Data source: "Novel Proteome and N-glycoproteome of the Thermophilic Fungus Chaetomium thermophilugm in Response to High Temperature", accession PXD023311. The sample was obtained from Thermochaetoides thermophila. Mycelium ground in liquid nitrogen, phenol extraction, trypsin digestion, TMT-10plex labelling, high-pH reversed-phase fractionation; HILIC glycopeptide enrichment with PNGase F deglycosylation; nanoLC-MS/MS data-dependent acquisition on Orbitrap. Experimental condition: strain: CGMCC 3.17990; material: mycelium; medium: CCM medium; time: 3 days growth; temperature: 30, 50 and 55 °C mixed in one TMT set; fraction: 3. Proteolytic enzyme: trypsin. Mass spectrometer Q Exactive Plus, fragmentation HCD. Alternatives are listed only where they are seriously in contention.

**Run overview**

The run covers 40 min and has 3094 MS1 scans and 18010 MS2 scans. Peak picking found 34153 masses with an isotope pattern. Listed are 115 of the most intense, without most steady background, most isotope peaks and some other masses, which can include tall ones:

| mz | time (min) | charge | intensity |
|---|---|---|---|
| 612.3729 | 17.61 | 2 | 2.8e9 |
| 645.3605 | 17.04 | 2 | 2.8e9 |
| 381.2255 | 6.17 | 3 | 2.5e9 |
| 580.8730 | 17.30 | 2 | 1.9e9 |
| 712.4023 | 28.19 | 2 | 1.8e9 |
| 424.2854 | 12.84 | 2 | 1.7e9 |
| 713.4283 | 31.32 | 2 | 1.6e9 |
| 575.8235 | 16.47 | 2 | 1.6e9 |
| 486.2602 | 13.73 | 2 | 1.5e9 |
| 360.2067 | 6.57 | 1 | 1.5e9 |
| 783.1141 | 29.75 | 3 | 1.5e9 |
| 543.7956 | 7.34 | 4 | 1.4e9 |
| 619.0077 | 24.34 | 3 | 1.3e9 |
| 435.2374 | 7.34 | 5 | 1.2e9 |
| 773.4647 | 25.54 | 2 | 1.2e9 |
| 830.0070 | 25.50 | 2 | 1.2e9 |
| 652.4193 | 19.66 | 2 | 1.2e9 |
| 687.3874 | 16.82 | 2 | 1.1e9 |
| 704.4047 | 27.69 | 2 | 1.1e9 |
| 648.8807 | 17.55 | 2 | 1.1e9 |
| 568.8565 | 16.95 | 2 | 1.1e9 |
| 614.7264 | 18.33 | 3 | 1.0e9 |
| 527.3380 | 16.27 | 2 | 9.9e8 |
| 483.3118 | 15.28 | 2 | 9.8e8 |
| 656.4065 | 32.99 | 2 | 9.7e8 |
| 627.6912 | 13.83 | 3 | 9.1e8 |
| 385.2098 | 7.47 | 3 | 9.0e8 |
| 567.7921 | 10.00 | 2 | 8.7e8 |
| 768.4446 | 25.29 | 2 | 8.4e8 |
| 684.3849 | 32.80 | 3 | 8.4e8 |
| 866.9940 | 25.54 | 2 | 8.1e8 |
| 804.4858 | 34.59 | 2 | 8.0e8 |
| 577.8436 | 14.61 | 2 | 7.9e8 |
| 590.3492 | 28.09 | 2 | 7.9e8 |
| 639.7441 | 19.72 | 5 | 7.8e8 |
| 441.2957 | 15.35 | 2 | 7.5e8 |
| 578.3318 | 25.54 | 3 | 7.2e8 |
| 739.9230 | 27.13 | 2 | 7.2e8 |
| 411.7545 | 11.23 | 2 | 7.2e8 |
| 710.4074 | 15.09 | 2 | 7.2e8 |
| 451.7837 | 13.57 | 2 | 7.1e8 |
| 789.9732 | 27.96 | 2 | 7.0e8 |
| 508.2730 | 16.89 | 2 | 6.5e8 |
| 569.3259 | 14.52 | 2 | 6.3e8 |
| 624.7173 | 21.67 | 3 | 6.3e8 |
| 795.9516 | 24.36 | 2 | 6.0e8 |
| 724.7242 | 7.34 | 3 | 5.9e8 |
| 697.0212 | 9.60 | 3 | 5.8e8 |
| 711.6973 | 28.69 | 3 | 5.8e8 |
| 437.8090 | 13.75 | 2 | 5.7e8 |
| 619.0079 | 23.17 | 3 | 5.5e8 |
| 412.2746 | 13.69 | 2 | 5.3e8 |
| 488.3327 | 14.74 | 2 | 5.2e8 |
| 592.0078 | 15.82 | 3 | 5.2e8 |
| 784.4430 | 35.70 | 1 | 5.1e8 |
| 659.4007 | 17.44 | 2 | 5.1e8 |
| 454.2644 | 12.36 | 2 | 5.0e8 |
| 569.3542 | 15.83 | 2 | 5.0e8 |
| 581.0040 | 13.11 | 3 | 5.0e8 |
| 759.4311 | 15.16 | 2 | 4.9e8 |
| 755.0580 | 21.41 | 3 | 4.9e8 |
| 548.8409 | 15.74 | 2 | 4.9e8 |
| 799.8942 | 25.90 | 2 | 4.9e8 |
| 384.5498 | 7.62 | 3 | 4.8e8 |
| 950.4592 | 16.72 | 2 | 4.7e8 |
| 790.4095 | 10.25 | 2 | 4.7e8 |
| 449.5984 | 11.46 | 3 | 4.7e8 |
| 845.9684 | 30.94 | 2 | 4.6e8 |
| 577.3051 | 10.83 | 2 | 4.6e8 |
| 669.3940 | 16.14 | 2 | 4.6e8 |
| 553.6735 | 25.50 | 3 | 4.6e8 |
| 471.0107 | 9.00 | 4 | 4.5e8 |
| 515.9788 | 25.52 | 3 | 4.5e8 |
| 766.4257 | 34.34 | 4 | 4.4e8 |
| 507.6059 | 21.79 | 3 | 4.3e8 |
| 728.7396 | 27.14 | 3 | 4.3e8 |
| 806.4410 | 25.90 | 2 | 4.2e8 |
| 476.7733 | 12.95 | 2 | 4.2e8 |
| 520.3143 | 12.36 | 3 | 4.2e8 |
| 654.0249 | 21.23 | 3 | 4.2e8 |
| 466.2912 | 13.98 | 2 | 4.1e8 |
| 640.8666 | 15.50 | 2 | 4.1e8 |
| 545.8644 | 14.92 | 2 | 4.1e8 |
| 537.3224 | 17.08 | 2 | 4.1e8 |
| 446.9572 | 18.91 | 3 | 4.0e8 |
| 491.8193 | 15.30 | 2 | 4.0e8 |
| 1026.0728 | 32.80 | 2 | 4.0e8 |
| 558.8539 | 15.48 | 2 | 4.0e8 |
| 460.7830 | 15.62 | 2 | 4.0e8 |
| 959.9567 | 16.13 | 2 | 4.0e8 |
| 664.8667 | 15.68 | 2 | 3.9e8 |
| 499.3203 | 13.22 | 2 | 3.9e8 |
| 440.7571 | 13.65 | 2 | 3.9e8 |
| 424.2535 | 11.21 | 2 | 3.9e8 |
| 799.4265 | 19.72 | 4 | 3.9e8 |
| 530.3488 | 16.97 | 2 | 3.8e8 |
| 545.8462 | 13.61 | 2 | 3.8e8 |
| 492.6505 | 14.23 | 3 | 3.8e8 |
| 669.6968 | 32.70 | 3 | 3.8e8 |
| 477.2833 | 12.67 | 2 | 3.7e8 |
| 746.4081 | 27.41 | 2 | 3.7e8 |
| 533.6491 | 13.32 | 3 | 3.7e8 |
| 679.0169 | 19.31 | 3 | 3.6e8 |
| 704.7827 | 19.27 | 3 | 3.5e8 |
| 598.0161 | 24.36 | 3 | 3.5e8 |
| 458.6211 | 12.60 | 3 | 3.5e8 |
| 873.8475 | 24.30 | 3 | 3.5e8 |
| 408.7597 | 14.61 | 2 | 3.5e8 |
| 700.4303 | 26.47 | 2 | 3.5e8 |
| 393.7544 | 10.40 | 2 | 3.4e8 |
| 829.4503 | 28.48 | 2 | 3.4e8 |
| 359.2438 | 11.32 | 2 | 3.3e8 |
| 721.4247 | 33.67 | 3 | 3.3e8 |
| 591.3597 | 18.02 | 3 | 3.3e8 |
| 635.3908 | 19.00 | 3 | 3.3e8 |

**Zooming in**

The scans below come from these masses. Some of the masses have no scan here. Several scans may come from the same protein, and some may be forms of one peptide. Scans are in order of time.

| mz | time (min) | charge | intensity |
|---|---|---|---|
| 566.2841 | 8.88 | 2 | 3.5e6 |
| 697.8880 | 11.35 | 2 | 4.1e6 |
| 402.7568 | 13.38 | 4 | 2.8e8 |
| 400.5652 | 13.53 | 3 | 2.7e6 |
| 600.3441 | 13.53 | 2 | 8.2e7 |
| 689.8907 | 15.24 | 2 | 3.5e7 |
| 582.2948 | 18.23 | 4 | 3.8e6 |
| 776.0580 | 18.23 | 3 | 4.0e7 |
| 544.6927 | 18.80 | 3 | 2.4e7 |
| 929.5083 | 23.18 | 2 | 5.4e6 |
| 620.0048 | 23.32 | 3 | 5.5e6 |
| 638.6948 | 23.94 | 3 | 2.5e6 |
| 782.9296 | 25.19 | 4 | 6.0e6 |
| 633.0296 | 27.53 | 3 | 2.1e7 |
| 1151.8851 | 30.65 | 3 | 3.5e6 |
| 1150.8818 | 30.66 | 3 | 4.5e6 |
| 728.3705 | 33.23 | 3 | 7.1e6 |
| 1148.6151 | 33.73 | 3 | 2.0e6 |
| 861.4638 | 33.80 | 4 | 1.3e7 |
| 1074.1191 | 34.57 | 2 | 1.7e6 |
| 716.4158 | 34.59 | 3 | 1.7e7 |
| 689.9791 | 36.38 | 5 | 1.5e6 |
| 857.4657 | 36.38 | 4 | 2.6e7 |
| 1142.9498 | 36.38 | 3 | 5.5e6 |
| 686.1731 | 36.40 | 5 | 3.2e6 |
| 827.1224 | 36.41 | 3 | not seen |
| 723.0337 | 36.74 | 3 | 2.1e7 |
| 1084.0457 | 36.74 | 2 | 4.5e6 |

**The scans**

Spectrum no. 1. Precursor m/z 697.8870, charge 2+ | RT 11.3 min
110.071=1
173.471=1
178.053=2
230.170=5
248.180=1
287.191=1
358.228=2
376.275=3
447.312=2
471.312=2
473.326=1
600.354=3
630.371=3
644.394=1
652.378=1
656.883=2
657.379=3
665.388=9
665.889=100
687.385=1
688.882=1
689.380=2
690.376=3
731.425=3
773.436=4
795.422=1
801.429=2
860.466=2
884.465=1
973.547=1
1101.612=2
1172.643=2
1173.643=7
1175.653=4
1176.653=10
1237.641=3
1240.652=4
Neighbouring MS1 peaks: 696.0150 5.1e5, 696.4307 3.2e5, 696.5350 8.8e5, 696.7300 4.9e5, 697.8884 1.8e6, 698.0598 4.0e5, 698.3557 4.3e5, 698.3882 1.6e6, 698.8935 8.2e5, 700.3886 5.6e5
Candidate: [TMT6plex]-GALESNM[Oxidation]AK[TMT6plex] [very likely]
Protein: Putative inorganic phosphate transporter protein (CTHT_0007540, G0RYQ7, Chaetomium thermophilum)
Fragment assignments: precursor-64^2 665.889; tag ion 230.170; a6 773.436; y4-18 690.376; b4 600.354; y5-64 731.425; y1 376.275; b2 358.228; b3 471.312; b6 801.429; y2 447.312; y6-64 860.466; precursor-17^2 689.380; y7-64 973.547; b5 687.385; y4-64 644.394; b7-64 884.465; precursor-18^2 688.882; y5 795.422; b1 287.191

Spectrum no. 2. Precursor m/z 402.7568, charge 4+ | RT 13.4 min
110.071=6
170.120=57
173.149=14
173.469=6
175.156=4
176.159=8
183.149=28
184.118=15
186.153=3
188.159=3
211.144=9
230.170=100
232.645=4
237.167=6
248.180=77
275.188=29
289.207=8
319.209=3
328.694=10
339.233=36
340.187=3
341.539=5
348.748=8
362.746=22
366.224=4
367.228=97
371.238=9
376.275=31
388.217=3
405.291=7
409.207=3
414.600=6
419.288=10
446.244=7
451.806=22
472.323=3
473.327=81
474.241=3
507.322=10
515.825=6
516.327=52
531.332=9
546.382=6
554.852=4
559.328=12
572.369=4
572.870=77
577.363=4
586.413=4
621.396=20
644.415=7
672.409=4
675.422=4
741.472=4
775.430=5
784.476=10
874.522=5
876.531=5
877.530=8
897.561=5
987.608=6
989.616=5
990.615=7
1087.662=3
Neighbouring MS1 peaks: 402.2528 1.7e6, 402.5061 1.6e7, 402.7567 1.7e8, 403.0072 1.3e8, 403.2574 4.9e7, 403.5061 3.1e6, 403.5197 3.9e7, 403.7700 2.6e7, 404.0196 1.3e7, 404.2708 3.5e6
Candidate: unknown

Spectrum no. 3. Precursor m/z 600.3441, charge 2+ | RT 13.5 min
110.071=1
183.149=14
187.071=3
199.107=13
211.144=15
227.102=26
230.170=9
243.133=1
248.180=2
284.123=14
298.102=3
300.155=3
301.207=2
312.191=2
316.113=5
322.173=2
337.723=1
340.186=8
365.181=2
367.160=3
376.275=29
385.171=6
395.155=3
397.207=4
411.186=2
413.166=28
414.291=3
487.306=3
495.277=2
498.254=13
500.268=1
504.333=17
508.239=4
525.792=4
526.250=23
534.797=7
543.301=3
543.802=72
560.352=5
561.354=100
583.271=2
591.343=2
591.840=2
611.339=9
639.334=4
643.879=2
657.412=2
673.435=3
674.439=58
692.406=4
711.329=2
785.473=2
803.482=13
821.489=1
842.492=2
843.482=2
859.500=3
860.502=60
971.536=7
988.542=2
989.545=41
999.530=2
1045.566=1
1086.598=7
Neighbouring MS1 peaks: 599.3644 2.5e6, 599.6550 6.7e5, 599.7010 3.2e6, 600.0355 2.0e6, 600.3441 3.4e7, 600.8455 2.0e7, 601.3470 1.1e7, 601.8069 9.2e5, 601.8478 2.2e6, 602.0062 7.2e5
Candidate: LPEGELGQK[TMT6plex] [near certain]
Protein: Eukaryotic translation initiation factor 5A (CTHT_0029800, G0S8G5, Chaetomium thermophilum)
Fragment assignments: y3 561.354; y8^2 543.802; y6 860.502; y4 674.439; y7 989.545; y1 376.275; int. PEGE 413.166; int. PE 227.102; b5 526.250; y2 504.333; b2 211.144; a2 183.149; int. PEG 284.123; a5 498.254; int. PE-28 199.107; y5 803.482; tag ion 230.170; a6 611.339; b3 340.186; y8-18^2 534.797; y7-18 971.536; y8 1086.598; int. EGE 316.113; b4 397.207; b5-18 508.239; b6 639.334; int. EGE-18 298.102; y2-17 487.306; int. GEL 300.155; int. EG 187.071; y6-17 843.482; precursor-18^2 13C 591.840; precursor-18^2 591.343; y5-18 785.473; int. PEGELG 583.271; y4-17 657.412; y6-18 842.492; b3-18 322.173; a3 312.191; y7^2 495.277; int. EL 243.133; y4^2 337.723

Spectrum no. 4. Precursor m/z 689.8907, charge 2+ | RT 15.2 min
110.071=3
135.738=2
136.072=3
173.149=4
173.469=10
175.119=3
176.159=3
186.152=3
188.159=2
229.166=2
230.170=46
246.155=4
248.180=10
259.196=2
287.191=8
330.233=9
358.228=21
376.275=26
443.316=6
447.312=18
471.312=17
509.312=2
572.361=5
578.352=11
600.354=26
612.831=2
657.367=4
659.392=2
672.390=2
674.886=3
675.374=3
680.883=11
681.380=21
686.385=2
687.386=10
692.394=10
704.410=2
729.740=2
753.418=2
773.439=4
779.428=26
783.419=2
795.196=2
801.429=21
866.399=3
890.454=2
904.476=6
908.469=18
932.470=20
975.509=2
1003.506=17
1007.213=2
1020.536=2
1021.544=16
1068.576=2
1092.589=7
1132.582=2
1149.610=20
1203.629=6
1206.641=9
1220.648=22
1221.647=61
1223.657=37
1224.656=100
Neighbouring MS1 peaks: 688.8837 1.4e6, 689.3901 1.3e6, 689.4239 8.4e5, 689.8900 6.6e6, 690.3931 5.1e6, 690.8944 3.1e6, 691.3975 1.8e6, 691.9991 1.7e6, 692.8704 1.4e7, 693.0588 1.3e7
Against scan 1, this peptide measures about 15.99 Da lighter. Shared peaks include scan 1's b1, b2, b3, b4, b5, b6, y1 and y2. Moved by the same mass: scan 1's y5 to 779.428.
Candidate: [TMT6plex]-GALESNMAK[TMT6plex] [near certain]
Protein: Putative inorganic phosphate transporter protein (CTHT_0007540, G0RYQ7, Chaetomium thermophilum)
Fragment assignments: tag ion 230.170; y5 779.428; y1 376.275; b4 600.354; b2 358.228; precursor-17^2 681.380; b6 801.429; b7 932.470; y6 908.469; y2 447.312; b8 1003.506; b3 471.312; y7 1021.544; precursor-18^2 680.883; y3 578.352; b5 687.386; y4 692.394; a2 330.233; b1 287.191; y8 1092.589; a7 904.476; a3 443.316; a4 572.361; a6 773.439; y4-17 675.374; y6-18 890.454; a1 259.196; a8 975.509; a5 659.392; b6-18 783.419

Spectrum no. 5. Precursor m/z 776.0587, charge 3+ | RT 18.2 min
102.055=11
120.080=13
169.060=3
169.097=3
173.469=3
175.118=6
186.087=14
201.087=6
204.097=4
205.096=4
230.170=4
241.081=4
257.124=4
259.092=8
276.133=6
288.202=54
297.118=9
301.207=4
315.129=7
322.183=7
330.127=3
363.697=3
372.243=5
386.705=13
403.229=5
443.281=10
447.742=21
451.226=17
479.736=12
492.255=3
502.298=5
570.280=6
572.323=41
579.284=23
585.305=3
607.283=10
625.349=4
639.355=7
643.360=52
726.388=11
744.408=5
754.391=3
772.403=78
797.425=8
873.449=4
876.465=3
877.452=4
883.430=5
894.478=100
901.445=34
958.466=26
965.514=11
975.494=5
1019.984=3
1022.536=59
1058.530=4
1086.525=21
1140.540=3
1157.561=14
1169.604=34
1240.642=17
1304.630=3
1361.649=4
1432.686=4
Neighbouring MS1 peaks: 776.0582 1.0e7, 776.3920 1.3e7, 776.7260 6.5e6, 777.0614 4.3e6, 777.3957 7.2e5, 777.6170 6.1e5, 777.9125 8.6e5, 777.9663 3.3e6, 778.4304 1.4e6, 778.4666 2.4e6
Candidate: [TMT6plex]-AAAEAEEGQAFGAPASHVDLR [near certain]
Protein: Calcium channel YVC1-like C-terminal transmembrane domain-containing protein (CTHT_0036450, G0S7D3, Chaetomium thermophilum)
Fragment assignments: y8 894.478; b6 772.403; y10 1022.536; y2 288.202; b5 643.360; b4 572.323; y11 1169.604; b7 901.445; b8 958.466; b9 1086.525; y8^2 447.742; y12 1240.642; b10 1157.561; int. GQ 186.087; imm. F 120.080; imm. E 102.055; y9 965.514; y6 726.388; b3 443.281; int. PASHVD 607.283; int. EGQ-18 297.118; y7 797.425; int. EE 259.092; y5 639.355; int. EGQ 315.129; int. AE 201.087; int. AFG 276.133; y1 175.118; a6 744.408; y3 403.229; y4 502.298; b2 372.243; b7-18 883.430; a9 1058.530; b12 1361.649; int. GQA 257.124; b13 1432.686; b5-18 625.349; tag ion 230.170; y8-17 877.452; a7 873.449; int. FG 205.096; int. EE-18 241.081; b1 301.207; y11^2 585.305; b6-18 754.391; b19^2 1019.984; int. AP 169.097; y6^2 363.697; b10-17 1140.540; y8-18 876.465; b11 1304.630; int. PASHV 492.255; int. EAE 330.127

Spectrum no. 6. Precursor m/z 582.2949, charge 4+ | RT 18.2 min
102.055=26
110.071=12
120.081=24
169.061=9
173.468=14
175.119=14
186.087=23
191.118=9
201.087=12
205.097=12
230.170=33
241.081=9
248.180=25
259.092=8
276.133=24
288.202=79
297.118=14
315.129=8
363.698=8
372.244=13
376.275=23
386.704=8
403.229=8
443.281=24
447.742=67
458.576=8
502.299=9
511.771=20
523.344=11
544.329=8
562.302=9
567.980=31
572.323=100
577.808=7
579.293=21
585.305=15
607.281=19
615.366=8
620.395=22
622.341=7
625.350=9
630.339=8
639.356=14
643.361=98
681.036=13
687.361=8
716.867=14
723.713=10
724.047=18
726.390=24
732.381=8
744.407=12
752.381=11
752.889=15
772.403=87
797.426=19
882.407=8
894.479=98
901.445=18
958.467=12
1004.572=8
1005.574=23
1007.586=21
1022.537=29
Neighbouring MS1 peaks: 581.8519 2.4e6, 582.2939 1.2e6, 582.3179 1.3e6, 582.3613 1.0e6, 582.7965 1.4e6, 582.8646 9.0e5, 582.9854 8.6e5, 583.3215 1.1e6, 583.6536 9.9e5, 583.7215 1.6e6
The same neutral mass as scan 5, at another charge and at about the same time. Recurring here: that scan's y5, y6, y6^2, y7, y8, y8^2, y10 and y11^2.
Candidate: [TMT6plex]-AAAEAEEGQAFGAPASHVDLR [near certain]
Protein: Calcium channel YVC1-like C-terminal transmembrane domain-containing protein (CTHT_0036450, G0S7D3, Chaetomium thermophilum)
Fragment assignments: b4 572.323; y8 894.479; b5 643.361; b6 772.403; y2 288.202; y8^2 447.742; tag ion 230.170; y10 1022.537; imm. E 102.055; b3 443.281; y6 726.390; imm. F 120.081; int. AFG 276.133; int. GQ 186.087; y10^2 511.771; y7 797.426; int. PASHVD 607.281; b7 901.445; y11^2 585.305; int. EGQ-18 297.118; y5 639.356; y1 175.119; b2 372.244; b8 958.467; int. AE 201.087; imm. H 110.071; a6 744.407; int. FG 205.097; b5-18 625.350; int. EE-18 241.081; y4 502.299; int. EE 259.092; a4 544.329; int. EGQ 315.129; y6^2 363.698; a5 615.366; y3 403.229

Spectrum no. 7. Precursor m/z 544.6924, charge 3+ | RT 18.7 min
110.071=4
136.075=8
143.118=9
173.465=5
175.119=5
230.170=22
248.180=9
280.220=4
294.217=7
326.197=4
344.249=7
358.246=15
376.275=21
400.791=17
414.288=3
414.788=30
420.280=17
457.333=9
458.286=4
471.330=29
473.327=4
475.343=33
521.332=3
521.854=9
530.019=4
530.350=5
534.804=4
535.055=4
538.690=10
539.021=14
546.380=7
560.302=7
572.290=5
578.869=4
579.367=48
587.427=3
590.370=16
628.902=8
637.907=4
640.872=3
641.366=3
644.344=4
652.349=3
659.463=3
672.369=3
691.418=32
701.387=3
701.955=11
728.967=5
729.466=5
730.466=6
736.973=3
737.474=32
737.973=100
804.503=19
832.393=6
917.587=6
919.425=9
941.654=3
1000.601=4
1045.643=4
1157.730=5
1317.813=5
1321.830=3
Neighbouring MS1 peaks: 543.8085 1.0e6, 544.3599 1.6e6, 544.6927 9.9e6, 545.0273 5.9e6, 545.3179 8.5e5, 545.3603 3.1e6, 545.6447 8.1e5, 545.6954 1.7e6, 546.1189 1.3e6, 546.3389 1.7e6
Candidate: [TMT6plex]-K[TMT6plex]QLLTDVK[TMT6plex] [near certain]
Protein: tRNA ligase (CTHT_0034810, G0S6G2, Chaetomium thermophilum)
Fragment assignments: b6^2 579.367; y2 475.343; y4 691.418; b3^2 414.788; b4^2 471.330; tag ion 230.170; y1 376.275; y5 804.503; y3 590.370; b2^2 358.246; precursor-17^3 539.021; precursor-18^3 538.690; b5^2 521.854; y2-18 457.333; b7^2 628.902; b1^2 294.217; y6 917.587; b6 1157.730; y7 1045.643; b1 587.427; b4 941.654

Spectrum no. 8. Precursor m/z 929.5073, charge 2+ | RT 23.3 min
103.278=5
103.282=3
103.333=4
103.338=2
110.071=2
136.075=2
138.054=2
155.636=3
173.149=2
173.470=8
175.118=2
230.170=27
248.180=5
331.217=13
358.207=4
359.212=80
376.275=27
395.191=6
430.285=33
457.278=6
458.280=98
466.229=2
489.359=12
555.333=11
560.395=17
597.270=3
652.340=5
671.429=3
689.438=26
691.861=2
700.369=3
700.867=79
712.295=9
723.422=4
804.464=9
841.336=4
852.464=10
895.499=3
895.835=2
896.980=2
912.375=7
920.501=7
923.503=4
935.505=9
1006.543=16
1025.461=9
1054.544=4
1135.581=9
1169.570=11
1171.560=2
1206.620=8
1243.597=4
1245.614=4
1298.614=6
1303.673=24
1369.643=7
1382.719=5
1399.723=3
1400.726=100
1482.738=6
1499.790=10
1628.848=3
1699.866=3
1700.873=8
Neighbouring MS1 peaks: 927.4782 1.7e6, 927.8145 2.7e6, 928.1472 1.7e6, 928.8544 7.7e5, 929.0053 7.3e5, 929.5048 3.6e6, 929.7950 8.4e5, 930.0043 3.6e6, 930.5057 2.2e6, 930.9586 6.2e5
Candidate: [TMT6plex]-EVPPAEAMDEAIK[TMT6plex] [near certain]
Protein: tRNA ligase (CTHT_0034810, G0S6G2, Chaetomium thermophilum)
Fragment assignments: y11 1400.726; b2 458.280; b1 359.212; y11^2 700.867; a2 430.285; y1 376.275; tag ion 230.170; y4 689.438; y10 1303.673; y3 560.395; y7 1006.543; a1 331.217; y2 489.359; b3 555.333; b9 1169.570; b6 852.464; y12 1499.790; y5 804.464; y6 935.505; y8 1135.581; y9 1206.620; b11 1369.643; precursor-18^2 920.501; int. PPAE 395.191; b10 1298.614; b12 1482.738; y11-18 1382.719; y10^2 652.340; b5 723.422; b7 923.503; b8 1054.544; y4-18 671.429; int. PPAEAM 597.270; int. PPAEA 466.229; y11-18^2 691.861

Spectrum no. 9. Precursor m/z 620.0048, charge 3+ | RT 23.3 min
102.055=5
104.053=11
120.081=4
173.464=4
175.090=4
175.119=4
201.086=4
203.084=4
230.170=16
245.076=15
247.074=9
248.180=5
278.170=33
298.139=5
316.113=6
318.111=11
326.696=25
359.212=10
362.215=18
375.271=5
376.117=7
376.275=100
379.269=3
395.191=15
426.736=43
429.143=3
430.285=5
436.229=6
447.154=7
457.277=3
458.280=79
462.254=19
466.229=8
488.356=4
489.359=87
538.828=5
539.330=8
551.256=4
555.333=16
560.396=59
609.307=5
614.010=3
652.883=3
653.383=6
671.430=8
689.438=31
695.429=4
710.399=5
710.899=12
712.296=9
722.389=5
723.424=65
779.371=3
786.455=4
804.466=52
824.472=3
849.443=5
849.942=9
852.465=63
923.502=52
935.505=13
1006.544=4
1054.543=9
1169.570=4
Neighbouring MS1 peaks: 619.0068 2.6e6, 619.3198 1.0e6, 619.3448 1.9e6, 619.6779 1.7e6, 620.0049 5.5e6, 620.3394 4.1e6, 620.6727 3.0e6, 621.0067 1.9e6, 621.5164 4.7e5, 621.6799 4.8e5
Same neutral mass as scan 8, in a different charge state and at about the same time. The peaks in common include scan 8's b9, y1, y2, y3, y4, y5, y6 and y7.
Candidate: [TMT6plex]-EVPPAEAMDEAIK[TMT6plex] [near certain]
Protein: tRNA ligase (CTHT_0034810, G0S6G2, Chaetomium thermophilum)
Fragment assignments: y1 376.275; y2 489.359; b2 458.280; b5 723.424; b6 852.465; y3 560.396; y5 804.466; b7 923.502; y4 689.438; b3 555.333; tag ion 230.170; int. PPAE 395.191; int. DE 245.076; y6 935.505; int. AMD 318.111; imm. M 104.053; b1 359.212; b8 1054.543; int. MD 247.074; int. PPAEA 466.229; y4-18 671.430; int. EAMD 447.154; int. MDE 376.117; int. DEA 316.113; int. PAE 298.139; imm. E 102.055; a2 430.285; int. AM 203.084; a5 695.429; y7 1006.544; int. AE 201.086; y5-18 786.455; int. AM-28 175.090; b9 1169.570; a6 824.472

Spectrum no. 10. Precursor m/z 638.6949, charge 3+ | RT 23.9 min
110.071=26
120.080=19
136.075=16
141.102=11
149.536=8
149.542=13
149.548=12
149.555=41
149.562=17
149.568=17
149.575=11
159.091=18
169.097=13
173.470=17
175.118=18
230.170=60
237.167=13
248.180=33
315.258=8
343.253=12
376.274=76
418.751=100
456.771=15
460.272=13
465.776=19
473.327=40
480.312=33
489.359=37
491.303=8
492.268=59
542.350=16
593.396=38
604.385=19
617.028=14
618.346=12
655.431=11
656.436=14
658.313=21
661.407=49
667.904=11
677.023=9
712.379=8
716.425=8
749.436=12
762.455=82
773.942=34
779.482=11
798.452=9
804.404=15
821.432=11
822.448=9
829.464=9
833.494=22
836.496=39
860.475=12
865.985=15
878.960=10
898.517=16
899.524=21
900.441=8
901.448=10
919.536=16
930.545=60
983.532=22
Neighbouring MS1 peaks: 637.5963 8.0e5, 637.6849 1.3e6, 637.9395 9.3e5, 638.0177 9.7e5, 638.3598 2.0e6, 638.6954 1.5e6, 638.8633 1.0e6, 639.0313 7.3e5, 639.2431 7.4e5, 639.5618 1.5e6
Candidate: [TMT6plex]-IHLWGM[Oxidation]PATGDLK[TMT6plex] isolated at M+1 [near certain]
Protein: Putative inorganic phosphate transporter protein (CTHT_0007540, G0RYQ7, Chaetomium thermophilum)
Fragment assignments: b5^2 418.751; y5 762.455; y1 376.274; tag ion 230.170; y7 930.545; b6^2 492.268; y4 661.407; b5 836.496; b3 593.396; y2 489.359; b2 480.312; imm. H 110.071; y6 833.494; b6 983.532; y7^2 465.776; y3 604.385; imm. W 159.091; b6-64 919.536; y7-18^2 456.771; precursor-64^3 617.028; int. PA 169.097; b1 343.253; b4 779.482; int. PA-28 141.102; a1 315.258

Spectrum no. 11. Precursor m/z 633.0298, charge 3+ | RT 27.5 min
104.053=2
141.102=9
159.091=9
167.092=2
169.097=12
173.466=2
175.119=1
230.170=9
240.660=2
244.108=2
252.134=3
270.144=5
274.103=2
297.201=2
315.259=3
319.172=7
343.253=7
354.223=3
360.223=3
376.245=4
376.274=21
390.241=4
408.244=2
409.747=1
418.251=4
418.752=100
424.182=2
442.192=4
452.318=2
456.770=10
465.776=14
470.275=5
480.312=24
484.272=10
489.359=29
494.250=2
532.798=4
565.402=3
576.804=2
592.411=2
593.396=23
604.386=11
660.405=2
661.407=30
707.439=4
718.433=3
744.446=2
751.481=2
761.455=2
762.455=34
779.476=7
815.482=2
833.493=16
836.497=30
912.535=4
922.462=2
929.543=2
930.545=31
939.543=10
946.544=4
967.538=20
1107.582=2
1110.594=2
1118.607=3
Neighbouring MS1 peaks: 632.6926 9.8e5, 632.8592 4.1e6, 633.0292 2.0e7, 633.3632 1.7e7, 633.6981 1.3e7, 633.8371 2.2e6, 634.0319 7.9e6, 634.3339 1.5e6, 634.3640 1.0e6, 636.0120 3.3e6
Candidate: [TMT6plex]-IHLWGMPATGDLK[TMT6plex] [near certain]
Protein: Putative inorganic phosphate transporter protein (CTHT_0007540, G0RYQ7, Chaetomium thermophilum)
Fragment assignments: b5^2 418.752; y5 762.455; y7 930.545; y4 661.407; b5 836.497; y2 489.359; b2 480.312; b3 593.396; y1 376.274; b6 967.538; y6 833.493; y7^2 465.776; int. PA 169.097; y3 604.386; b6^2 484.272; y7-18^2 456.770; a6 939.543; int. PA-28 141.102; tag ion 230.170; imm. W 159.091; b1 343.253; b4 779.476; int. PAT 270.144; b7^2 532.798; int. PATGD 442.192; b4^2 390.241; y7-18 912.535; a3 565.402; int. PAT-18 252.134; a1 315.259; y9 1118.607; imm. M 104.053; int. TGD 274.103; y6-18 815.482; int. WG 244.108; a2 452.318; y6-18^2 408.244; b3^2 297.201; b2^2 240.660; y5-18 744.446; a4 751.481; int. HLWG 494.250; b5-18^2 409.747

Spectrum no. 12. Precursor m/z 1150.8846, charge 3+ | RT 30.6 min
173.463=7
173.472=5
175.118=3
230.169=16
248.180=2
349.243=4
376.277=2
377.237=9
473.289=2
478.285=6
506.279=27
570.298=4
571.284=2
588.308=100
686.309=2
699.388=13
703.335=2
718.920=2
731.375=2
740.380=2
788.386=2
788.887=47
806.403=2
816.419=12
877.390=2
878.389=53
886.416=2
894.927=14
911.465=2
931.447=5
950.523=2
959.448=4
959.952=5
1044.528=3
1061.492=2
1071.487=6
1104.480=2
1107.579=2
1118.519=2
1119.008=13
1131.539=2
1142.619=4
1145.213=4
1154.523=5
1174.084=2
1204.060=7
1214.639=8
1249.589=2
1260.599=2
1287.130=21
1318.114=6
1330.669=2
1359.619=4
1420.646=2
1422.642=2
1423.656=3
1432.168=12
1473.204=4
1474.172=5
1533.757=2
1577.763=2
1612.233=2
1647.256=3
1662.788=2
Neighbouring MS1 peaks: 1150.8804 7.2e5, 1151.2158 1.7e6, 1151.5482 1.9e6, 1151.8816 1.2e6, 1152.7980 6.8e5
Candidate: [TMT6plex]-FEPC[Carbamidomethyl]DPEK[TMT6plex]DPDEGFDAVIDLDPTAGSR [near certain]
Protein: tRNA ligase (CTHT_0034810, G0S6G2, Chaetomium thermophilum)
Fragment assignments: y6 588.308; b5 878.389; b9^2 788.887; b2 506.279; y22^2 1287.130; tag ion 230.169; b11^2 894.927; b15^2 1119.008; int. DPEK[TMT6plex] 699.388; y8 816.419; b21^2 1432.168; b1 377.237; y12 1214.639; b17^2 1204.060; b19^2 1318.114; a2 478.285; b16^2 1154.523; b12^2 13C 959.952; y9 931.447; y6-18 570.298; precursor-17^3 1145.213; a1 349.243; b12^2 959.448; y10 1044.528; y1 175.118; b21-17^2 1423.656; b8^2 731.375; y15 1533.757; b14^2 1061.492; b7 1104.480; int. PEK[TMT6plex]DPD 911.465; y7-17 686.309; y7 703.335; y20^2 1174.084; y6-17 571.284; y16 1662.788; b11-17^2 886.416; b18^2 1260.599; int. K[TMT6plex]D 473.289

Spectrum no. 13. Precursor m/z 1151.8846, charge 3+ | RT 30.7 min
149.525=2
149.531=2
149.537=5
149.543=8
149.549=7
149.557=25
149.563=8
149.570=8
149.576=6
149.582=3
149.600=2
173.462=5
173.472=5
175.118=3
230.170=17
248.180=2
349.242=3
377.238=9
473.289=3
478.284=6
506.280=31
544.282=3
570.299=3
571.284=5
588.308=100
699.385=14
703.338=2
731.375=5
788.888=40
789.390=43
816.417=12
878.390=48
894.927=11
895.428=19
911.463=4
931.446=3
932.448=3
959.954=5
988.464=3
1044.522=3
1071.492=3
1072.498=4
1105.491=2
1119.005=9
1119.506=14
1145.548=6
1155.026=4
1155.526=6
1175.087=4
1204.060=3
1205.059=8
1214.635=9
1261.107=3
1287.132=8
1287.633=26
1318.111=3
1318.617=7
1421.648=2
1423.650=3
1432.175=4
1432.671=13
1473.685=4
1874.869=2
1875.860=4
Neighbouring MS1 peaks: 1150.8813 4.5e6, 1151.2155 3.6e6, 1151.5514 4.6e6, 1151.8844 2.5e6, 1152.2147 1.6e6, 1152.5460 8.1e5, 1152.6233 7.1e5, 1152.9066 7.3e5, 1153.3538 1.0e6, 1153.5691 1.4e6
Candidate: [TMT6plex]-FEPC[Carbamidomethyl]DPEK[TMT6plex]DPDEGFDAVIDLDPTAGSR isolated at M+3 [near certain]
Protein: tRNA ligase (CTHT_0034810, G0S6G2, Chaetomium thermophilum)
Fragment assignments: y6 588.308; b5 878.390; b9^2 13C 789.390; b9^2 788.888; b2 506.280; y22^2 13C 1287.633; b11^2 13C 895.428; tag ion 230.170; b15^2 13C 1119.506; int. DPEK[TMT6plex] 699.385; b21^2 13C 1432.671; y8 816.417; b11^2 894.927; y12 1214.635; b1 377.238; b15^2 1119.005; y22^2 1287.132; b19^2 13C 1318.617; a2 478.284; y6-17 571.284; b8^2 731.375; int. PEK[TMT6plex]DPD 911.463; b21^2 1432.175; y18 13C 1875.860; y10 1044.522; y6-18 570.299; b17^2 1204.060; y9 13C 932.448; y9 931.446; y1 175.118; b21-17^2 1423.650; a1 349.242; int. K[TMT6plex]D 473.289; b19^2 1318.111; y18 1874.869; y7 703.338

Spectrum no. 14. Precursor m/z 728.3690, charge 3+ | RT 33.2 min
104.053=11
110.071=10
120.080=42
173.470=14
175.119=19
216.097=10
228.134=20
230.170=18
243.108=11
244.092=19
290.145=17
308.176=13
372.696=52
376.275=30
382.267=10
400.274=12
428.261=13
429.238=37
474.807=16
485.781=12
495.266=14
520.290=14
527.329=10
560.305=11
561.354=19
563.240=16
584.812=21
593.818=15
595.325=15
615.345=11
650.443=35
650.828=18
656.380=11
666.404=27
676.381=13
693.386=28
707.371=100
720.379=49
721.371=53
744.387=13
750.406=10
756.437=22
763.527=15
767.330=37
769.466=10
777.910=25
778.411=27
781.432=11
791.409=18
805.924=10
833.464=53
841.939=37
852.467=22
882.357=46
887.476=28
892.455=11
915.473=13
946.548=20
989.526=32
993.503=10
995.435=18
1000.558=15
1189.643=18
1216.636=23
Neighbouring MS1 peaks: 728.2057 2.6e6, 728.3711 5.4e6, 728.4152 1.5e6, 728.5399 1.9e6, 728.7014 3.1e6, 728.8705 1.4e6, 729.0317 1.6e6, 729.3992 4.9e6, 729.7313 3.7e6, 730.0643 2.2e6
Candidate: [TMT6plex]-TM[Oxidation]LELLNQLDGFASDDR [very likely]
Protein: 26S proteasome regulatory subunit 6A (CTHT_0034780, G0S6F9, Chaetomium thermophilum)
Fragment assignments: b5 833.464; b4 720.379; y8 882.357; imm. F 120.080; y7 767.330; b6 946.548; y1 175.119; tag ion 230.170; y9 995.435; y2 290.145; y5 563.240; imm. M 104.053; b4-64 656.380; b5-64 769.466

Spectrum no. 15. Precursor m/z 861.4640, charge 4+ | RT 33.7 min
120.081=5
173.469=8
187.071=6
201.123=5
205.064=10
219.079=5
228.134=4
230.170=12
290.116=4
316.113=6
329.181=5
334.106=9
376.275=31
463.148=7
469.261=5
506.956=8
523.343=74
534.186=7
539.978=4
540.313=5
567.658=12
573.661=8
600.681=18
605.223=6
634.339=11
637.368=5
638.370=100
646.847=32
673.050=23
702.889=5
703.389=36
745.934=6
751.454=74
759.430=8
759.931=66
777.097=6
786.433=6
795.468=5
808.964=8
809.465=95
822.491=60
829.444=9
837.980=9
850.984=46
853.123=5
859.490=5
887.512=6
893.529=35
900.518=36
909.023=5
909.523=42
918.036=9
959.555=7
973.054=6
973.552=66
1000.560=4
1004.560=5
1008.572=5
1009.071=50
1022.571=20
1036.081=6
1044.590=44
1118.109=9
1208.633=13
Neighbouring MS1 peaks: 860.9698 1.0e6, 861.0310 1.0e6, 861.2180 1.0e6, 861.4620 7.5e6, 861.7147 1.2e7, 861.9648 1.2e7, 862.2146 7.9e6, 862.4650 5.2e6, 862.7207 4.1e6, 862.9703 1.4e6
Candidate: [TMT6plex]-AAFDEGK[TMT6plex]DLLVTVQAAM[Oxidation]GEEAAIDFK[TMT6plex] [near certain]
Protein: Eukaryotic translation initiation factor 5A (CTHT_0029800, G0S8G5, Chaetomium thermophilum)
Fragment assignments: y3 638.370; b11^2 809.465; y4 751.454; y2 523.343; b10^2 759.931; b14^2 973.552; y5 822.491; b15^2 1009.071; b12-18^2 850.984; b16^2 1044.590; b13^2 909.523; b9^2 703.389; b13-18^2 900.518; y6 893.529; b8^2 646.847; y1 376.275; y7 1022.571; y9 1208.633; tag ion 230.170; b4 634.339; int. M[Oxidation]G 205.064; b17^2 1118.109; int. M[Oxidation]GE 334.106; int. M[Oxidation]GEE 463.148; int. EG 187.071; int. GEE 316.113; b16-17^2 1036.081; int. VT 201.123; imm. F 120.081; y7-18 1004.560; int. TVQ 329.181; int. AM[Oxidation] 219.079; int. VQ 228.134; int. AAM[Oxidation] 290.116; b15-17^2 1000.560

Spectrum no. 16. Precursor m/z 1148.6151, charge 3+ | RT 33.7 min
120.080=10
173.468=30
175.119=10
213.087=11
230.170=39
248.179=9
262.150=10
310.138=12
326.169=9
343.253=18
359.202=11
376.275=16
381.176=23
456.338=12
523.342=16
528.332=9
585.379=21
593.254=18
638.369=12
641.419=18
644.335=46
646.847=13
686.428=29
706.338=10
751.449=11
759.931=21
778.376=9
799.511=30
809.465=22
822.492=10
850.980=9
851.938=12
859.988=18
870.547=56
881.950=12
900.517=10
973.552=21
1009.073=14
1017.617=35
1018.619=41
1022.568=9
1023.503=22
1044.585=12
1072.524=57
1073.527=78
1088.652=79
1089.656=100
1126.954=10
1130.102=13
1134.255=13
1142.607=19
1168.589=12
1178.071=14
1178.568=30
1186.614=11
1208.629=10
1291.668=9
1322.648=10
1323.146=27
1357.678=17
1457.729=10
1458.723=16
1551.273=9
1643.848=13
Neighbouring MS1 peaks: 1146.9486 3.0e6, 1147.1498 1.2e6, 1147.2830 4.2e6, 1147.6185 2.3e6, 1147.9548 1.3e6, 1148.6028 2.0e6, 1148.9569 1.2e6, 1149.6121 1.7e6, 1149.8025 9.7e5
Candidate: [TMT6plex]-AAFDEGK[TMT6plex]DLLVTVQAAM[Oxidation]GEEAAIDFK[TMT6plex] isolated at M+1 [near certain]
Protein: Eukaryotic translation initiation factor 5A (CTHT_0029800, G0S8G5, Chaetomium thermophilum)
Fragment assignments: tag ion 230.170; b11^2 809.465; b10^2 759.931; b14^2 973.552; precursor-17^3 1142.607; b12^2 859.988; y2 523.342; y1 376.275; b15^2 1009.073; b8^2 646.847; y3 638.369; b16^2 1044.585; y4 751.449; b13-18^2 900.517; y9 1208.629; y5 822.492; precursor-64^3 1126.954; imm. F 120.080; y7 1022.568; b12-18^2 850.980; y10-64 1291.668

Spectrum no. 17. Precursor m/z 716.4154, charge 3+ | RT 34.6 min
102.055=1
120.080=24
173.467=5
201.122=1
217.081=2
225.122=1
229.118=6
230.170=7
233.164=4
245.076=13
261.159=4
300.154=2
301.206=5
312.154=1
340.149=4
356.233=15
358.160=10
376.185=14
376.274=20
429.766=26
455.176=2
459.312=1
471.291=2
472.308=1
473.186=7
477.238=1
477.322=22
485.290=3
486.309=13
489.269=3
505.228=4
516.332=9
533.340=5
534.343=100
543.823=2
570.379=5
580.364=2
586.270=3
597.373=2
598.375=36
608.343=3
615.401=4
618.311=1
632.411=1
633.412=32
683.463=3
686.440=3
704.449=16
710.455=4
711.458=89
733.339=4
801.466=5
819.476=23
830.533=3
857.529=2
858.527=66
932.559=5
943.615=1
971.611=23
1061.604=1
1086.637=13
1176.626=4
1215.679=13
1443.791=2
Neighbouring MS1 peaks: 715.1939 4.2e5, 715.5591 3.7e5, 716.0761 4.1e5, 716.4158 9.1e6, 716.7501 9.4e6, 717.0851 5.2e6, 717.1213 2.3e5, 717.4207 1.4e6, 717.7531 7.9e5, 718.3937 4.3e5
Candidate: [TMT6plex]-APSIIFIDELDAVGTK[TMT6plex] [near certain]
Protein: 26S proteasome regulatory subunit 6A (CTHT_0034780, G0S6F9, Chaetomium thermophilum)
Fragment assignments: y3 534.343; b5 711.458; b6 858.527; b4 598.375; y4 633.412; imm. F 120.080; b7 971.611; y6 819.476; y2 477.322; y1 376.274; y5 704.449; int. FID 376.185; b9 1215.679; b8 1086.637; int. DE 245.076; int. IDE 358.160; y3-18 516.332; int. DELD 473.186; tag ion 230.170; int. ID 229.118; b1 301.206; y7 932.559; y6-18 801.466; a4 570.379; int. IF 261.159; int. FIDE 505.228; y4-18 615.401; int. IF-28 233.164; y9 1176.626; int. IDE-18 340.149; a5 683.463; b3 485.290; y5-18 686.440; a6 830.533; int. IFID 489.269; int. LDA 300.154; b11 1443.791; b4-18 580.364; int. DE-28 217.081; imm. E 102.055; a7 943.615; y8 1061.604; y2-18 459.312; int. SI 201.122

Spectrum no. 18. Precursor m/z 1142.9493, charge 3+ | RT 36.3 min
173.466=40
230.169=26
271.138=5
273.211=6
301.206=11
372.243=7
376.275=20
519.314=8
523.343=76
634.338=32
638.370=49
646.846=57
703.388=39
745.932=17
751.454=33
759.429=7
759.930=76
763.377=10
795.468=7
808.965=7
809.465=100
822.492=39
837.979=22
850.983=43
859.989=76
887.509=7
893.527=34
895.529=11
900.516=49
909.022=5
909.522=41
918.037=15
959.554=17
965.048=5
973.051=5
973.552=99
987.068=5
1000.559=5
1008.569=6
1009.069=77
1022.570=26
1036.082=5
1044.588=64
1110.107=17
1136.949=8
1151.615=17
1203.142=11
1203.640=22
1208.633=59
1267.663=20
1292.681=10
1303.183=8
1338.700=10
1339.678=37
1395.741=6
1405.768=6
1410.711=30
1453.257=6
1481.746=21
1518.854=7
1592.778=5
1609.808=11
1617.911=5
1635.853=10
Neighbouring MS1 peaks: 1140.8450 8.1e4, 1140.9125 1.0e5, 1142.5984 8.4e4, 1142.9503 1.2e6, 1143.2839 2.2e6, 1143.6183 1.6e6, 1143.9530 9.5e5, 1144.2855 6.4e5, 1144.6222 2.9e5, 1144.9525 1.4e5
Relative to scan 15, the neutral mass is about 16.00 Da lighter. Shared peaks include that scan's y1, y2, y3, y4, y5, y6, y7 and y9. Shifted by that mass, divided by the ion's charge: scan 15's b17^2 to 1110.107.
Candidate: [TMT6plex]-AAFDEGK[TMT6plex]DLLVTVQAAMGEEAAIDFK[TMT6plex] [near certain]
Protein: Eukaryotic translation initiation factor 5A (CTHT_0029800, G0S8G5, Chaetomium thermophilum)
Fragment assignments: b11^2 809.465; b14^2 973.552; b15^2 1009.069; b12^2 859.989; y2 523.343; b10^2 759.930; b16^2 1044.588; y9 1208.633; b8^2 646.846; y3 638.370; b13-18^2 900.516; b12-18^2 850.983; b13^2 909.522; y5 822.492; b9^2 703.388; y10 1339.678; y6 893.527; y4 751.454; b4 634.338; y11 1410.711; y7 1022.570; tag ion 230.169; b19^2 13C 1203.640; y12 1481.746; y1 376.275; b20^2 1267.663; y8 1151.615; b17^2 1110.107; b1 301.206; y13 1609.808; b19^2 1203.142; b22^2 1338.700; b8 1292.681; b5 763.377; precursor-18^3 1136.949; b3 519.314; b21^2 1303.183; b2 372.243; b10 1518.854; b9 1405.768; a1 273.211; b16-17^2 1036.082; b11 1617.911; b15-17^2 1000.559; int. QAA 271.138; y13-17 1592.778

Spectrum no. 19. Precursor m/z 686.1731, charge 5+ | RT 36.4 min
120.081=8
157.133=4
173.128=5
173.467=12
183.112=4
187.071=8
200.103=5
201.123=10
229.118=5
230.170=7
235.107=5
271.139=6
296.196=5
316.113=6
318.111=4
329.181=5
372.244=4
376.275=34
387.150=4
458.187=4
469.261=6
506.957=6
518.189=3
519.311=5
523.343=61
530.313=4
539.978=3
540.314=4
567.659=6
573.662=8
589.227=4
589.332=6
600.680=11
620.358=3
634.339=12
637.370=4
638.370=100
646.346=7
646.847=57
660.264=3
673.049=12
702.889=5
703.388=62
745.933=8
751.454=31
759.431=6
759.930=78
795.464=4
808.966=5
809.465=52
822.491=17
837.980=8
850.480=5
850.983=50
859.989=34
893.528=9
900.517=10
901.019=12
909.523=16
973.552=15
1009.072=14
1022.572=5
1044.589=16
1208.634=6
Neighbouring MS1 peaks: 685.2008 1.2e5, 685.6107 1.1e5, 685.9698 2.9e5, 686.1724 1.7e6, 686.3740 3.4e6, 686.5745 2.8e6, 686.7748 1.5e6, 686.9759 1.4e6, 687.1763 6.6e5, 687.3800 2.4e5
Same neutral mass as scan 18, at another charge and at about the same time. The peaks in common include that scan's y1, y2, y3, y4, y5, y6, y7 and y9.
Candidate: [TMT6plex]-AAFDEGK[TMT6plex]DLLVTVQAAMGEEAAIDFK[TMT6plex] [near certain]
Protein: Eukaryotic translation initiation factor 5A (CTHT_0029800, G0S8G5, Chaetomium thermophilum)
Fragment assignments: y3 638.370; b10^2 759.930; b9^2 703.388; y2 523.343; b8^2 646.847; b11^2 809.465; b12-18^2 850.983; b12^2 859.989; y1 376.275; y4 751.454; y5 822.491; b13^2 909.523; b16^2 1044.589; b14^2 973.552; b15^2 1009.072; b13-18^2 13C 901.019; b4 634.339; b13-18^2 900.517; int. VT 201.123; y6 893.528; int. EG 187.071; imm. F 120.081; tag ion 230.170; int. GEE 316.113; b7^2 589.332; y9 1208.634; int. QAA 271.139; int. QA 200.103; int. DL 229.118; b3 519.311; int. TVQ 329.181; y7 1022.572; int. VT-28 173.128; int. MGE 318.111; int. GEEA 387.150; int. GK[TMT6plex]D 530.313; b2 372.244; int. VT-18 183.112; y3-18 620.358

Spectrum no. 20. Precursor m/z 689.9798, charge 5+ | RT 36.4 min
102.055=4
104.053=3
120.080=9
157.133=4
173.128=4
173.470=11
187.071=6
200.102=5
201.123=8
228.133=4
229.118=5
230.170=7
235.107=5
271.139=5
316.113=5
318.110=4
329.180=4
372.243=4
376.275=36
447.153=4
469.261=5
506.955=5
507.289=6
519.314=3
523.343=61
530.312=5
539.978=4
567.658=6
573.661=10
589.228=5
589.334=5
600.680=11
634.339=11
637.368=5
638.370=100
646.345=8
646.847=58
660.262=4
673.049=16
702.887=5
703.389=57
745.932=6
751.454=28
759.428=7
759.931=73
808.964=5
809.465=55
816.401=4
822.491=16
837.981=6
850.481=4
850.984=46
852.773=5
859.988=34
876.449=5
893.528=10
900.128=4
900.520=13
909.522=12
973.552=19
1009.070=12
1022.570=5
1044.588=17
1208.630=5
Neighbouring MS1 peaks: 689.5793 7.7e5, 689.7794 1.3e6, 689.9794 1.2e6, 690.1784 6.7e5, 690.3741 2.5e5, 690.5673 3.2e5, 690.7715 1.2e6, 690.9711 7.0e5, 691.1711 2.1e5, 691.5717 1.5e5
Candidate: [TMT6plex]-AAFDEGK[TMT6plex]DLLVTVQAAM[Oxidation]GEEAAIDFK[TMT6plex] isolated at M+3 [very likely]
Protein: Eukaryotic translation initiation factor 5A (CTHT_0029800, G0S8G5, Chaetomium thermophilum)
Fragment assignments: y3 638.370; b10^2 759.931; y2 523.343; b8^2 646.847; b9^2 703.389; b11^2 809.465; b12-18^2 850.984; y1 376.275; b12^2 859.988; y4 751.454; b14^2 973.552; b16^2 1044.588; y5 822.491; b13-18^2 900.520; b15^2 1009.070; b13^2 909.522; b4 634.339; y6 893.528; imm. F 120.080; int. VT 201.123; tag ion 230.170; int. EG 187.071; b7^2 589.334; y9 1208.630; y7 1022.570; int. GEE 316.113; int. GK[TMT6plex]D 530.312; int. QA 200.102; int. DL 229.118; int. QAA 271.139; int. TVQ 329.180; imm. E 102.055; int. VQ 228.133; int. VT-28 173.128; b2 372.243; imm. M 104.053; b3 519.314

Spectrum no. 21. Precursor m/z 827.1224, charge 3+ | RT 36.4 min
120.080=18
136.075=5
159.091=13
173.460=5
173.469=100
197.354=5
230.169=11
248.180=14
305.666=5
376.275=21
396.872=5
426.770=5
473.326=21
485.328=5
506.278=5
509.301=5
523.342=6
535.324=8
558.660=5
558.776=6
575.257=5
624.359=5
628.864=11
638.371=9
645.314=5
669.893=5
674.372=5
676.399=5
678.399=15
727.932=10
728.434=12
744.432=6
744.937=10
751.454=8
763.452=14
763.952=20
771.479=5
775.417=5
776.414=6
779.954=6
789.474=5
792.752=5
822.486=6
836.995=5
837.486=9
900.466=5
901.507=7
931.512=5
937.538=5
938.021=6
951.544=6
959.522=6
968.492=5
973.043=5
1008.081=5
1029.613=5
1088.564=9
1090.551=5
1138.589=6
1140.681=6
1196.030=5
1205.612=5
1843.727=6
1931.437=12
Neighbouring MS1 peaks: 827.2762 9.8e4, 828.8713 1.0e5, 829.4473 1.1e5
Compared with scan 18, the neutral mass is about 947.48 Da lighter. The peaks in common include scan 18's y1, y2, y3, y4 and y5.
Candidate: [TMT6plex]-DLLVTVQAAMGEEAAIDFK[TMT6plex] [very likely]
Protein: Eukaryotic translation initiation factor 5A (CTHT_0029800, G0S8G5, Chaetomium thermophilum)
Fragment assignments: y1 376.275; imm. F 120.080; tag ion 230.169; y3 638.371; y4 751.454; b9 1140.681; y5 822.486; y2 523.342; b5 771.479

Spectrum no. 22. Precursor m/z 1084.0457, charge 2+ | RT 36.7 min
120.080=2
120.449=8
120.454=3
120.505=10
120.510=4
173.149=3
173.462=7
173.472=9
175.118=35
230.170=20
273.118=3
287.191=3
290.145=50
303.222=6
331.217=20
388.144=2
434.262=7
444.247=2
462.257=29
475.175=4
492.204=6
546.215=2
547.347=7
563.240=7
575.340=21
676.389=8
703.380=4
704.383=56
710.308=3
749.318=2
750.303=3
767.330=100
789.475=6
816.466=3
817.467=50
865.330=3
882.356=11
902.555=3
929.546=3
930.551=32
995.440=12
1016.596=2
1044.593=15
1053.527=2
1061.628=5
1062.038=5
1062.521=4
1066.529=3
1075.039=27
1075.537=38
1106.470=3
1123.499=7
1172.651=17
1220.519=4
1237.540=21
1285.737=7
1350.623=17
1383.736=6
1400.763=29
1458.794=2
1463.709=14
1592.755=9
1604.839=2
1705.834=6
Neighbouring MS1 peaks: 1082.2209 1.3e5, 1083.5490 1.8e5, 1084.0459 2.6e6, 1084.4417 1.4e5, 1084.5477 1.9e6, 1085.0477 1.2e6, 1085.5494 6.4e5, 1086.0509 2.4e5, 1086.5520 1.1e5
Against scan 14, the neutral mass is about 16.01 Da lighter. Recurring here: that scan's y1, y2, y5, y7, y8 and y9. Moved by the same mass: that scan's b4 to 704.383, b5 to 817.467, b6 to 930.551.
Candidate: [TMT6plex]-TMLELLNQLDGFASDDR [near certain]
Protein: 26S proteasome regulatory subunit 6A (CTHT_0034780, G0S6F9, Chaetomium thermophilum)
Fragment assignments: y7 767.330; b4 704.383; b5 817.467; y2 290.145; precursor-17^2 1075.537; y1 175.118; b6 930.551; b10 1400.763; b2 462.257; precursor-18^2 1075.039; b3 575.340; y11 1237.540; b1 331.217; tag ion 230.170; y12 1350.623; b8 1172.651; b7 1044.593; y13 1463.709; y9 995.440; y8 882.356; y14 1592.755; a4 676.389; a2 434.262; a3 547.347; y10 1123.499; b9 1285.737; y5 563.240; a1 303.222; b10-17 1383.736; y15 1705.834; y4 492.204; a5 789.475; y4-17 475.175; y11-17 1220.519; y6 710.308; y2-17 273.118; y10-17 1106.470; y7-17 750.303; a6 902.555; y8-17 865.330; y7-18 749.318; y3-17 388.144; y5-17 546.215; b2-18 444.247; a7 1016.596; imm. F 120.080; b12 1604.839

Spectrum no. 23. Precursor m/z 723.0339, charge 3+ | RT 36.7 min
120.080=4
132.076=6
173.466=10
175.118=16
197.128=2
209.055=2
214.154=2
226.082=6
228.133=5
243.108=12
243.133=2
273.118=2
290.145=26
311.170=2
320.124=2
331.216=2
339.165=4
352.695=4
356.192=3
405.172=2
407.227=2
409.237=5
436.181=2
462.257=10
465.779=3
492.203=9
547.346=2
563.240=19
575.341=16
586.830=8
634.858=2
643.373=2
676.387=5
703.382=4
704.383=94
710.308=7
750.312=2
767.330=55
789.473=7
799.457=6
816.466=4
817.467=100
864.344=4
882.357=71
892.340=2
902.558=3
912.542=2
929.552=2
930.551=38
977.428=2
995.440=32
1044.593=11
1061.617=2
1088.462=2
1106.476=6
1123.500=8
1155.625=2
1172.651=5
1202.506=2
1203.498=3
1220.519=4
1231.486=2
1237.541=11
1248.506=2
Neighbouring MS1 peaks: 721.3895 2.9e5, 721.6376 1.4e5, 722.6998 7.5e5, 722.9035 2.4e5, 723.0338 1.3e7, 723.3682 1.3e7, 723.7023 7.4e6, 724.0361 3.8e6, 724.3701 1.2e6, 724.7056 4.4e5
Same neutral mass as scan 22, at another charge and at about the same time. Recurring here: that scan's y4, y5, y6, y7, y8, y9, y10 and y11.
Candidate: [TMT6plex]-TMLELLNQLDGFASDDR [near certain]
Protein: 26S proteasome regulatory subunit 6A (CTHT_0034780, G0S6F9, Chaetomium thermophilum)
Fragment assignments: b5 817.467; b4 704.383; y8 882.357; y7 767.330; b6 930.551; y9 995.440; y2 290.145; y5 563.240; y1 175.118; b3 575.341; int. NQ 243.108; b7 1044.593; y11 1237.541; b2 462.257; y4 492.203; y10 1123.500; y6 710.308; a5 789.473; b5-18 799.457; y10-17 1106.476; b8 1172.651; int. LN 228.133; a4 676.387; y8-18 864.344; imm. F 120.080; y11-17 1220.519; int. LNQ 356.192; a6 902.558; b8-17 1155.625; b1 331.216; int. DGF 320.124; y9-18 977.428; b6-18 912.542; y2-17 273.118; a3 547.346; y3 405.172; int. LE 243.133

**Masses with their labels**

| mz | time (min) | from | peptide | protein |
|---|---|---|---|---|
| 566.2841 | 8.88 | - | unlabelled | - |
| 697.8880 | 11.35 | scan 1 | [TMT6plex]-GALESNM[Oxidation]AK[TMT6plex] | Putative inorganic phosphate transporter protein (G0RYQ7) |
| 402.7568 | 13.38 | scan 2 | unlabelled | - |
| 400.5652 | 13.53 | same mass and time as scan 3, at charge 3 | LPEGELGQK[TMT6plex] | Eukaryotic translation initiation factor 5A (G0S8G5) |
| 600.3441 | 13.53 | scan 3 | LPEGELGQK[TMT6plex] | Eukaryotic translation initiation factor 5A (G0S8G5) |
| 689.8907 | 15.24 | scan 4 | [TMT6plex]-GALESNMAK[TMT6plex] | Putative inorganic phosphate transporter protein (G0RYQ7) |
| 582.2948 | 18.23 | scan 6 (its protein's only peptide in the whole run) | [TMT6plex]-AAAEAEEGQAFGAPASHVDLR | Calcium channel YVC1-like C-terminal transmembrane domain-containing protein (G0S7D3) (rests on one peptide) |
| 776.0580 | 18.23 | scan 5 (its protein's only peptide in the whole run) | [TMT6plex]-AAAEAEEGQAFGAPASHVDLR | Calcium channel YVC1-like C-terminal transmembrane domain-containing protein (G0S7D3) (rests on one peptide) |
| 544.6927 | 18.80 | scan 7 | [TMT6plex]-K[TMT6plex]QLLTDVK[TMT6plex] | tRNA ligase (G0S6G2) |
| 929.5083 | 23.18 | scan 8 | [TMT6plex]-EVPPAEAMDEAIK[TMT6plex] | tRNA ligase (G0S6G2) |
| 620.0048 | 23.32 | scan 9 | [TMT6plex]-EVPPAEAMDEAIK[TMT6plex] | tRNA ligase (G0S6G2) |
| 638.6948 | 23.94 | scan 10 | [TMT6plex]-IHLWGM[Oxidation]PATGDLK[TMT6plex] isolated at M+1 | Putative inorganic phosphate transporter protein (G0RYQ7) |
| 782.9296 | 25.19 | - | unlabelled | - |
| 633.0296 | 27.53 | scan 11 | [TMT6plex]-IHLWGMPATGDLK[TMT6plex] | Putative inorganic phosphate transporter protein (G0RYQ7) |
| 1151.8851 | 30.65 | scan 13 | [TMT6plex]-FEPC[Carbamidomethyl]DPEK[TMT6plex]DPDEGFDAVIDLDPTAGSR isolated at M+3 | tRNA ligase (G0S6G2) |
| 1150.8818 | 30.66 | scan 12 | [TMT6plex]-FEPC[Carbamidomethyl]DPEK[TMT6plex]DPDEGFDAVIDLDPTAGSR | tRNA ligase (G0S6G2) |
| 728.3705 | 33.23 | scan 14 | [TMT6plex]-TM[Oxidation]LELLNQLDGFASDDR | 26S proteasome regulatory subunit 6A (G0S6F9) |
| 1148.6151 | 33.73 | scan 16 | [TMT6plex]-AAFDEGK[TMT6plex]DLLVTVQAAM[Oxidation]GEEAAIDFK[TMT6plex] isolated at M+1 | Eukaryotic translation initiation factor 5A (G0S8G5) |
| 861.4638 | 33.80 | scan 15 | [TMT6plex]-AAFDEGK[TMT6plex]DLLVTVQAAM[Oxidation]GEEAAIDFK[TMT6plex] | Eukaryotic translation initiation factor 5A (G0S8G5) |
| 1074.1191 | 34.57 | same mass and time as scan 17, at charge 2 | [TMT6plex]-APSIIFIDELDAVGTK[TMT6plex] | 26S proteasome regulatory subunit 6A (G0S6F9) |
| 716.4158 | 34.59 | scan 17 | [TMT6plex]-APSIIFIDELDAVGTK[TMT6plex] | 26S proteasome regulatory subunit 6A (G0S6F9) |
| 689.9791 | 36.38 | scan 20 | [TMT6plex]-AAFDEGK[TMT6plex]DLLVTVQAAM[Oxidation]GEEAAIDFK[TMT6plex] isolated at M+3 | Eukaryotic translation initiation factor 5A (G0S8G5) |
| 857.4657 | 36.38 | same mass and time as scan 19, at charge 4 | [TMT6plex]-AAFDEGK[TMT6plex]DLLVTVQAAMGEEAAIDFK[TMT6plex] | Eukaryotic translation initiation factor 5A (G0S8G5) |
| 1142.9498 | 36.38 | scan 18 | [TMT6plex]-AAFDEGK[TMT6plex]DLLVTVQAAMGEEAAIDFK[TMT6plex] | Eukaryotic translation initiation factor 5A (G0S8G5) |
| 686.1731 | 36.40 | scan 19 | [TMT6plex]-AAFDEGK[TMT6plex]DLLVTVQAAMGEEAAIDFK[TMT6plex] | Eukaryotic translation initiation factor 5A (G0S8G5) |
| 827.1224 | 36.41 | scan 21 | [TMT6plex]-DLLVTVQAAMGEEAAIDFK[TMT6plex] | Eukaryotic translation initiation factor 5A (G0S8G5) |
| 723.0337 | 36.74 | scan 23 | [TMT6plex]-TMLELLNQLDGFASDDR | 26S proteasome regulatory subunit 6A (G0S6F9) |
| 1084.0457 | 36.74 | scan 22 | [TMT6plex]-TMLELLNQLDGFASDDR | 26S proteasome regulatory subunit 6A (G0S6F9) |

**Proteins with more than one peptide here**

- Scans 1, 4, 10 and 11: 2 peptides of Putative inorganic phosphate transporter protein (CTHT_0007540, G0RYQ7, Chaetomium thermophilum). These scans cover residues 131-152 of its 191 residues.
- Scans 3, 15, 16, 18, 19, 20 and 21: 3 peptides of Eukaryotic translation initiation factor 5A (CTHT_0029800, G0S8G5, Chaetomium thermophilum). These scans cover residues 119-127 and 130-155 of its 160 residues.
- Scans 7, 8, 9, 12 and 13: 3 peptides of tRNA ligase (CTHT_0034810, G0S6G2, Chaetomium thermophilum). These scans cover residues 487-494, 553-579 and 599-611 of its 846 residues.
- Scans 14, 17, 22 and 23: 2 peptides of 26S proteasome regulatory subunit 6A (CTHT_0034780, G0S6F9, Chaetomium thermophilum). These scans cover residues 296-311 and 326-342 of its 456 residues.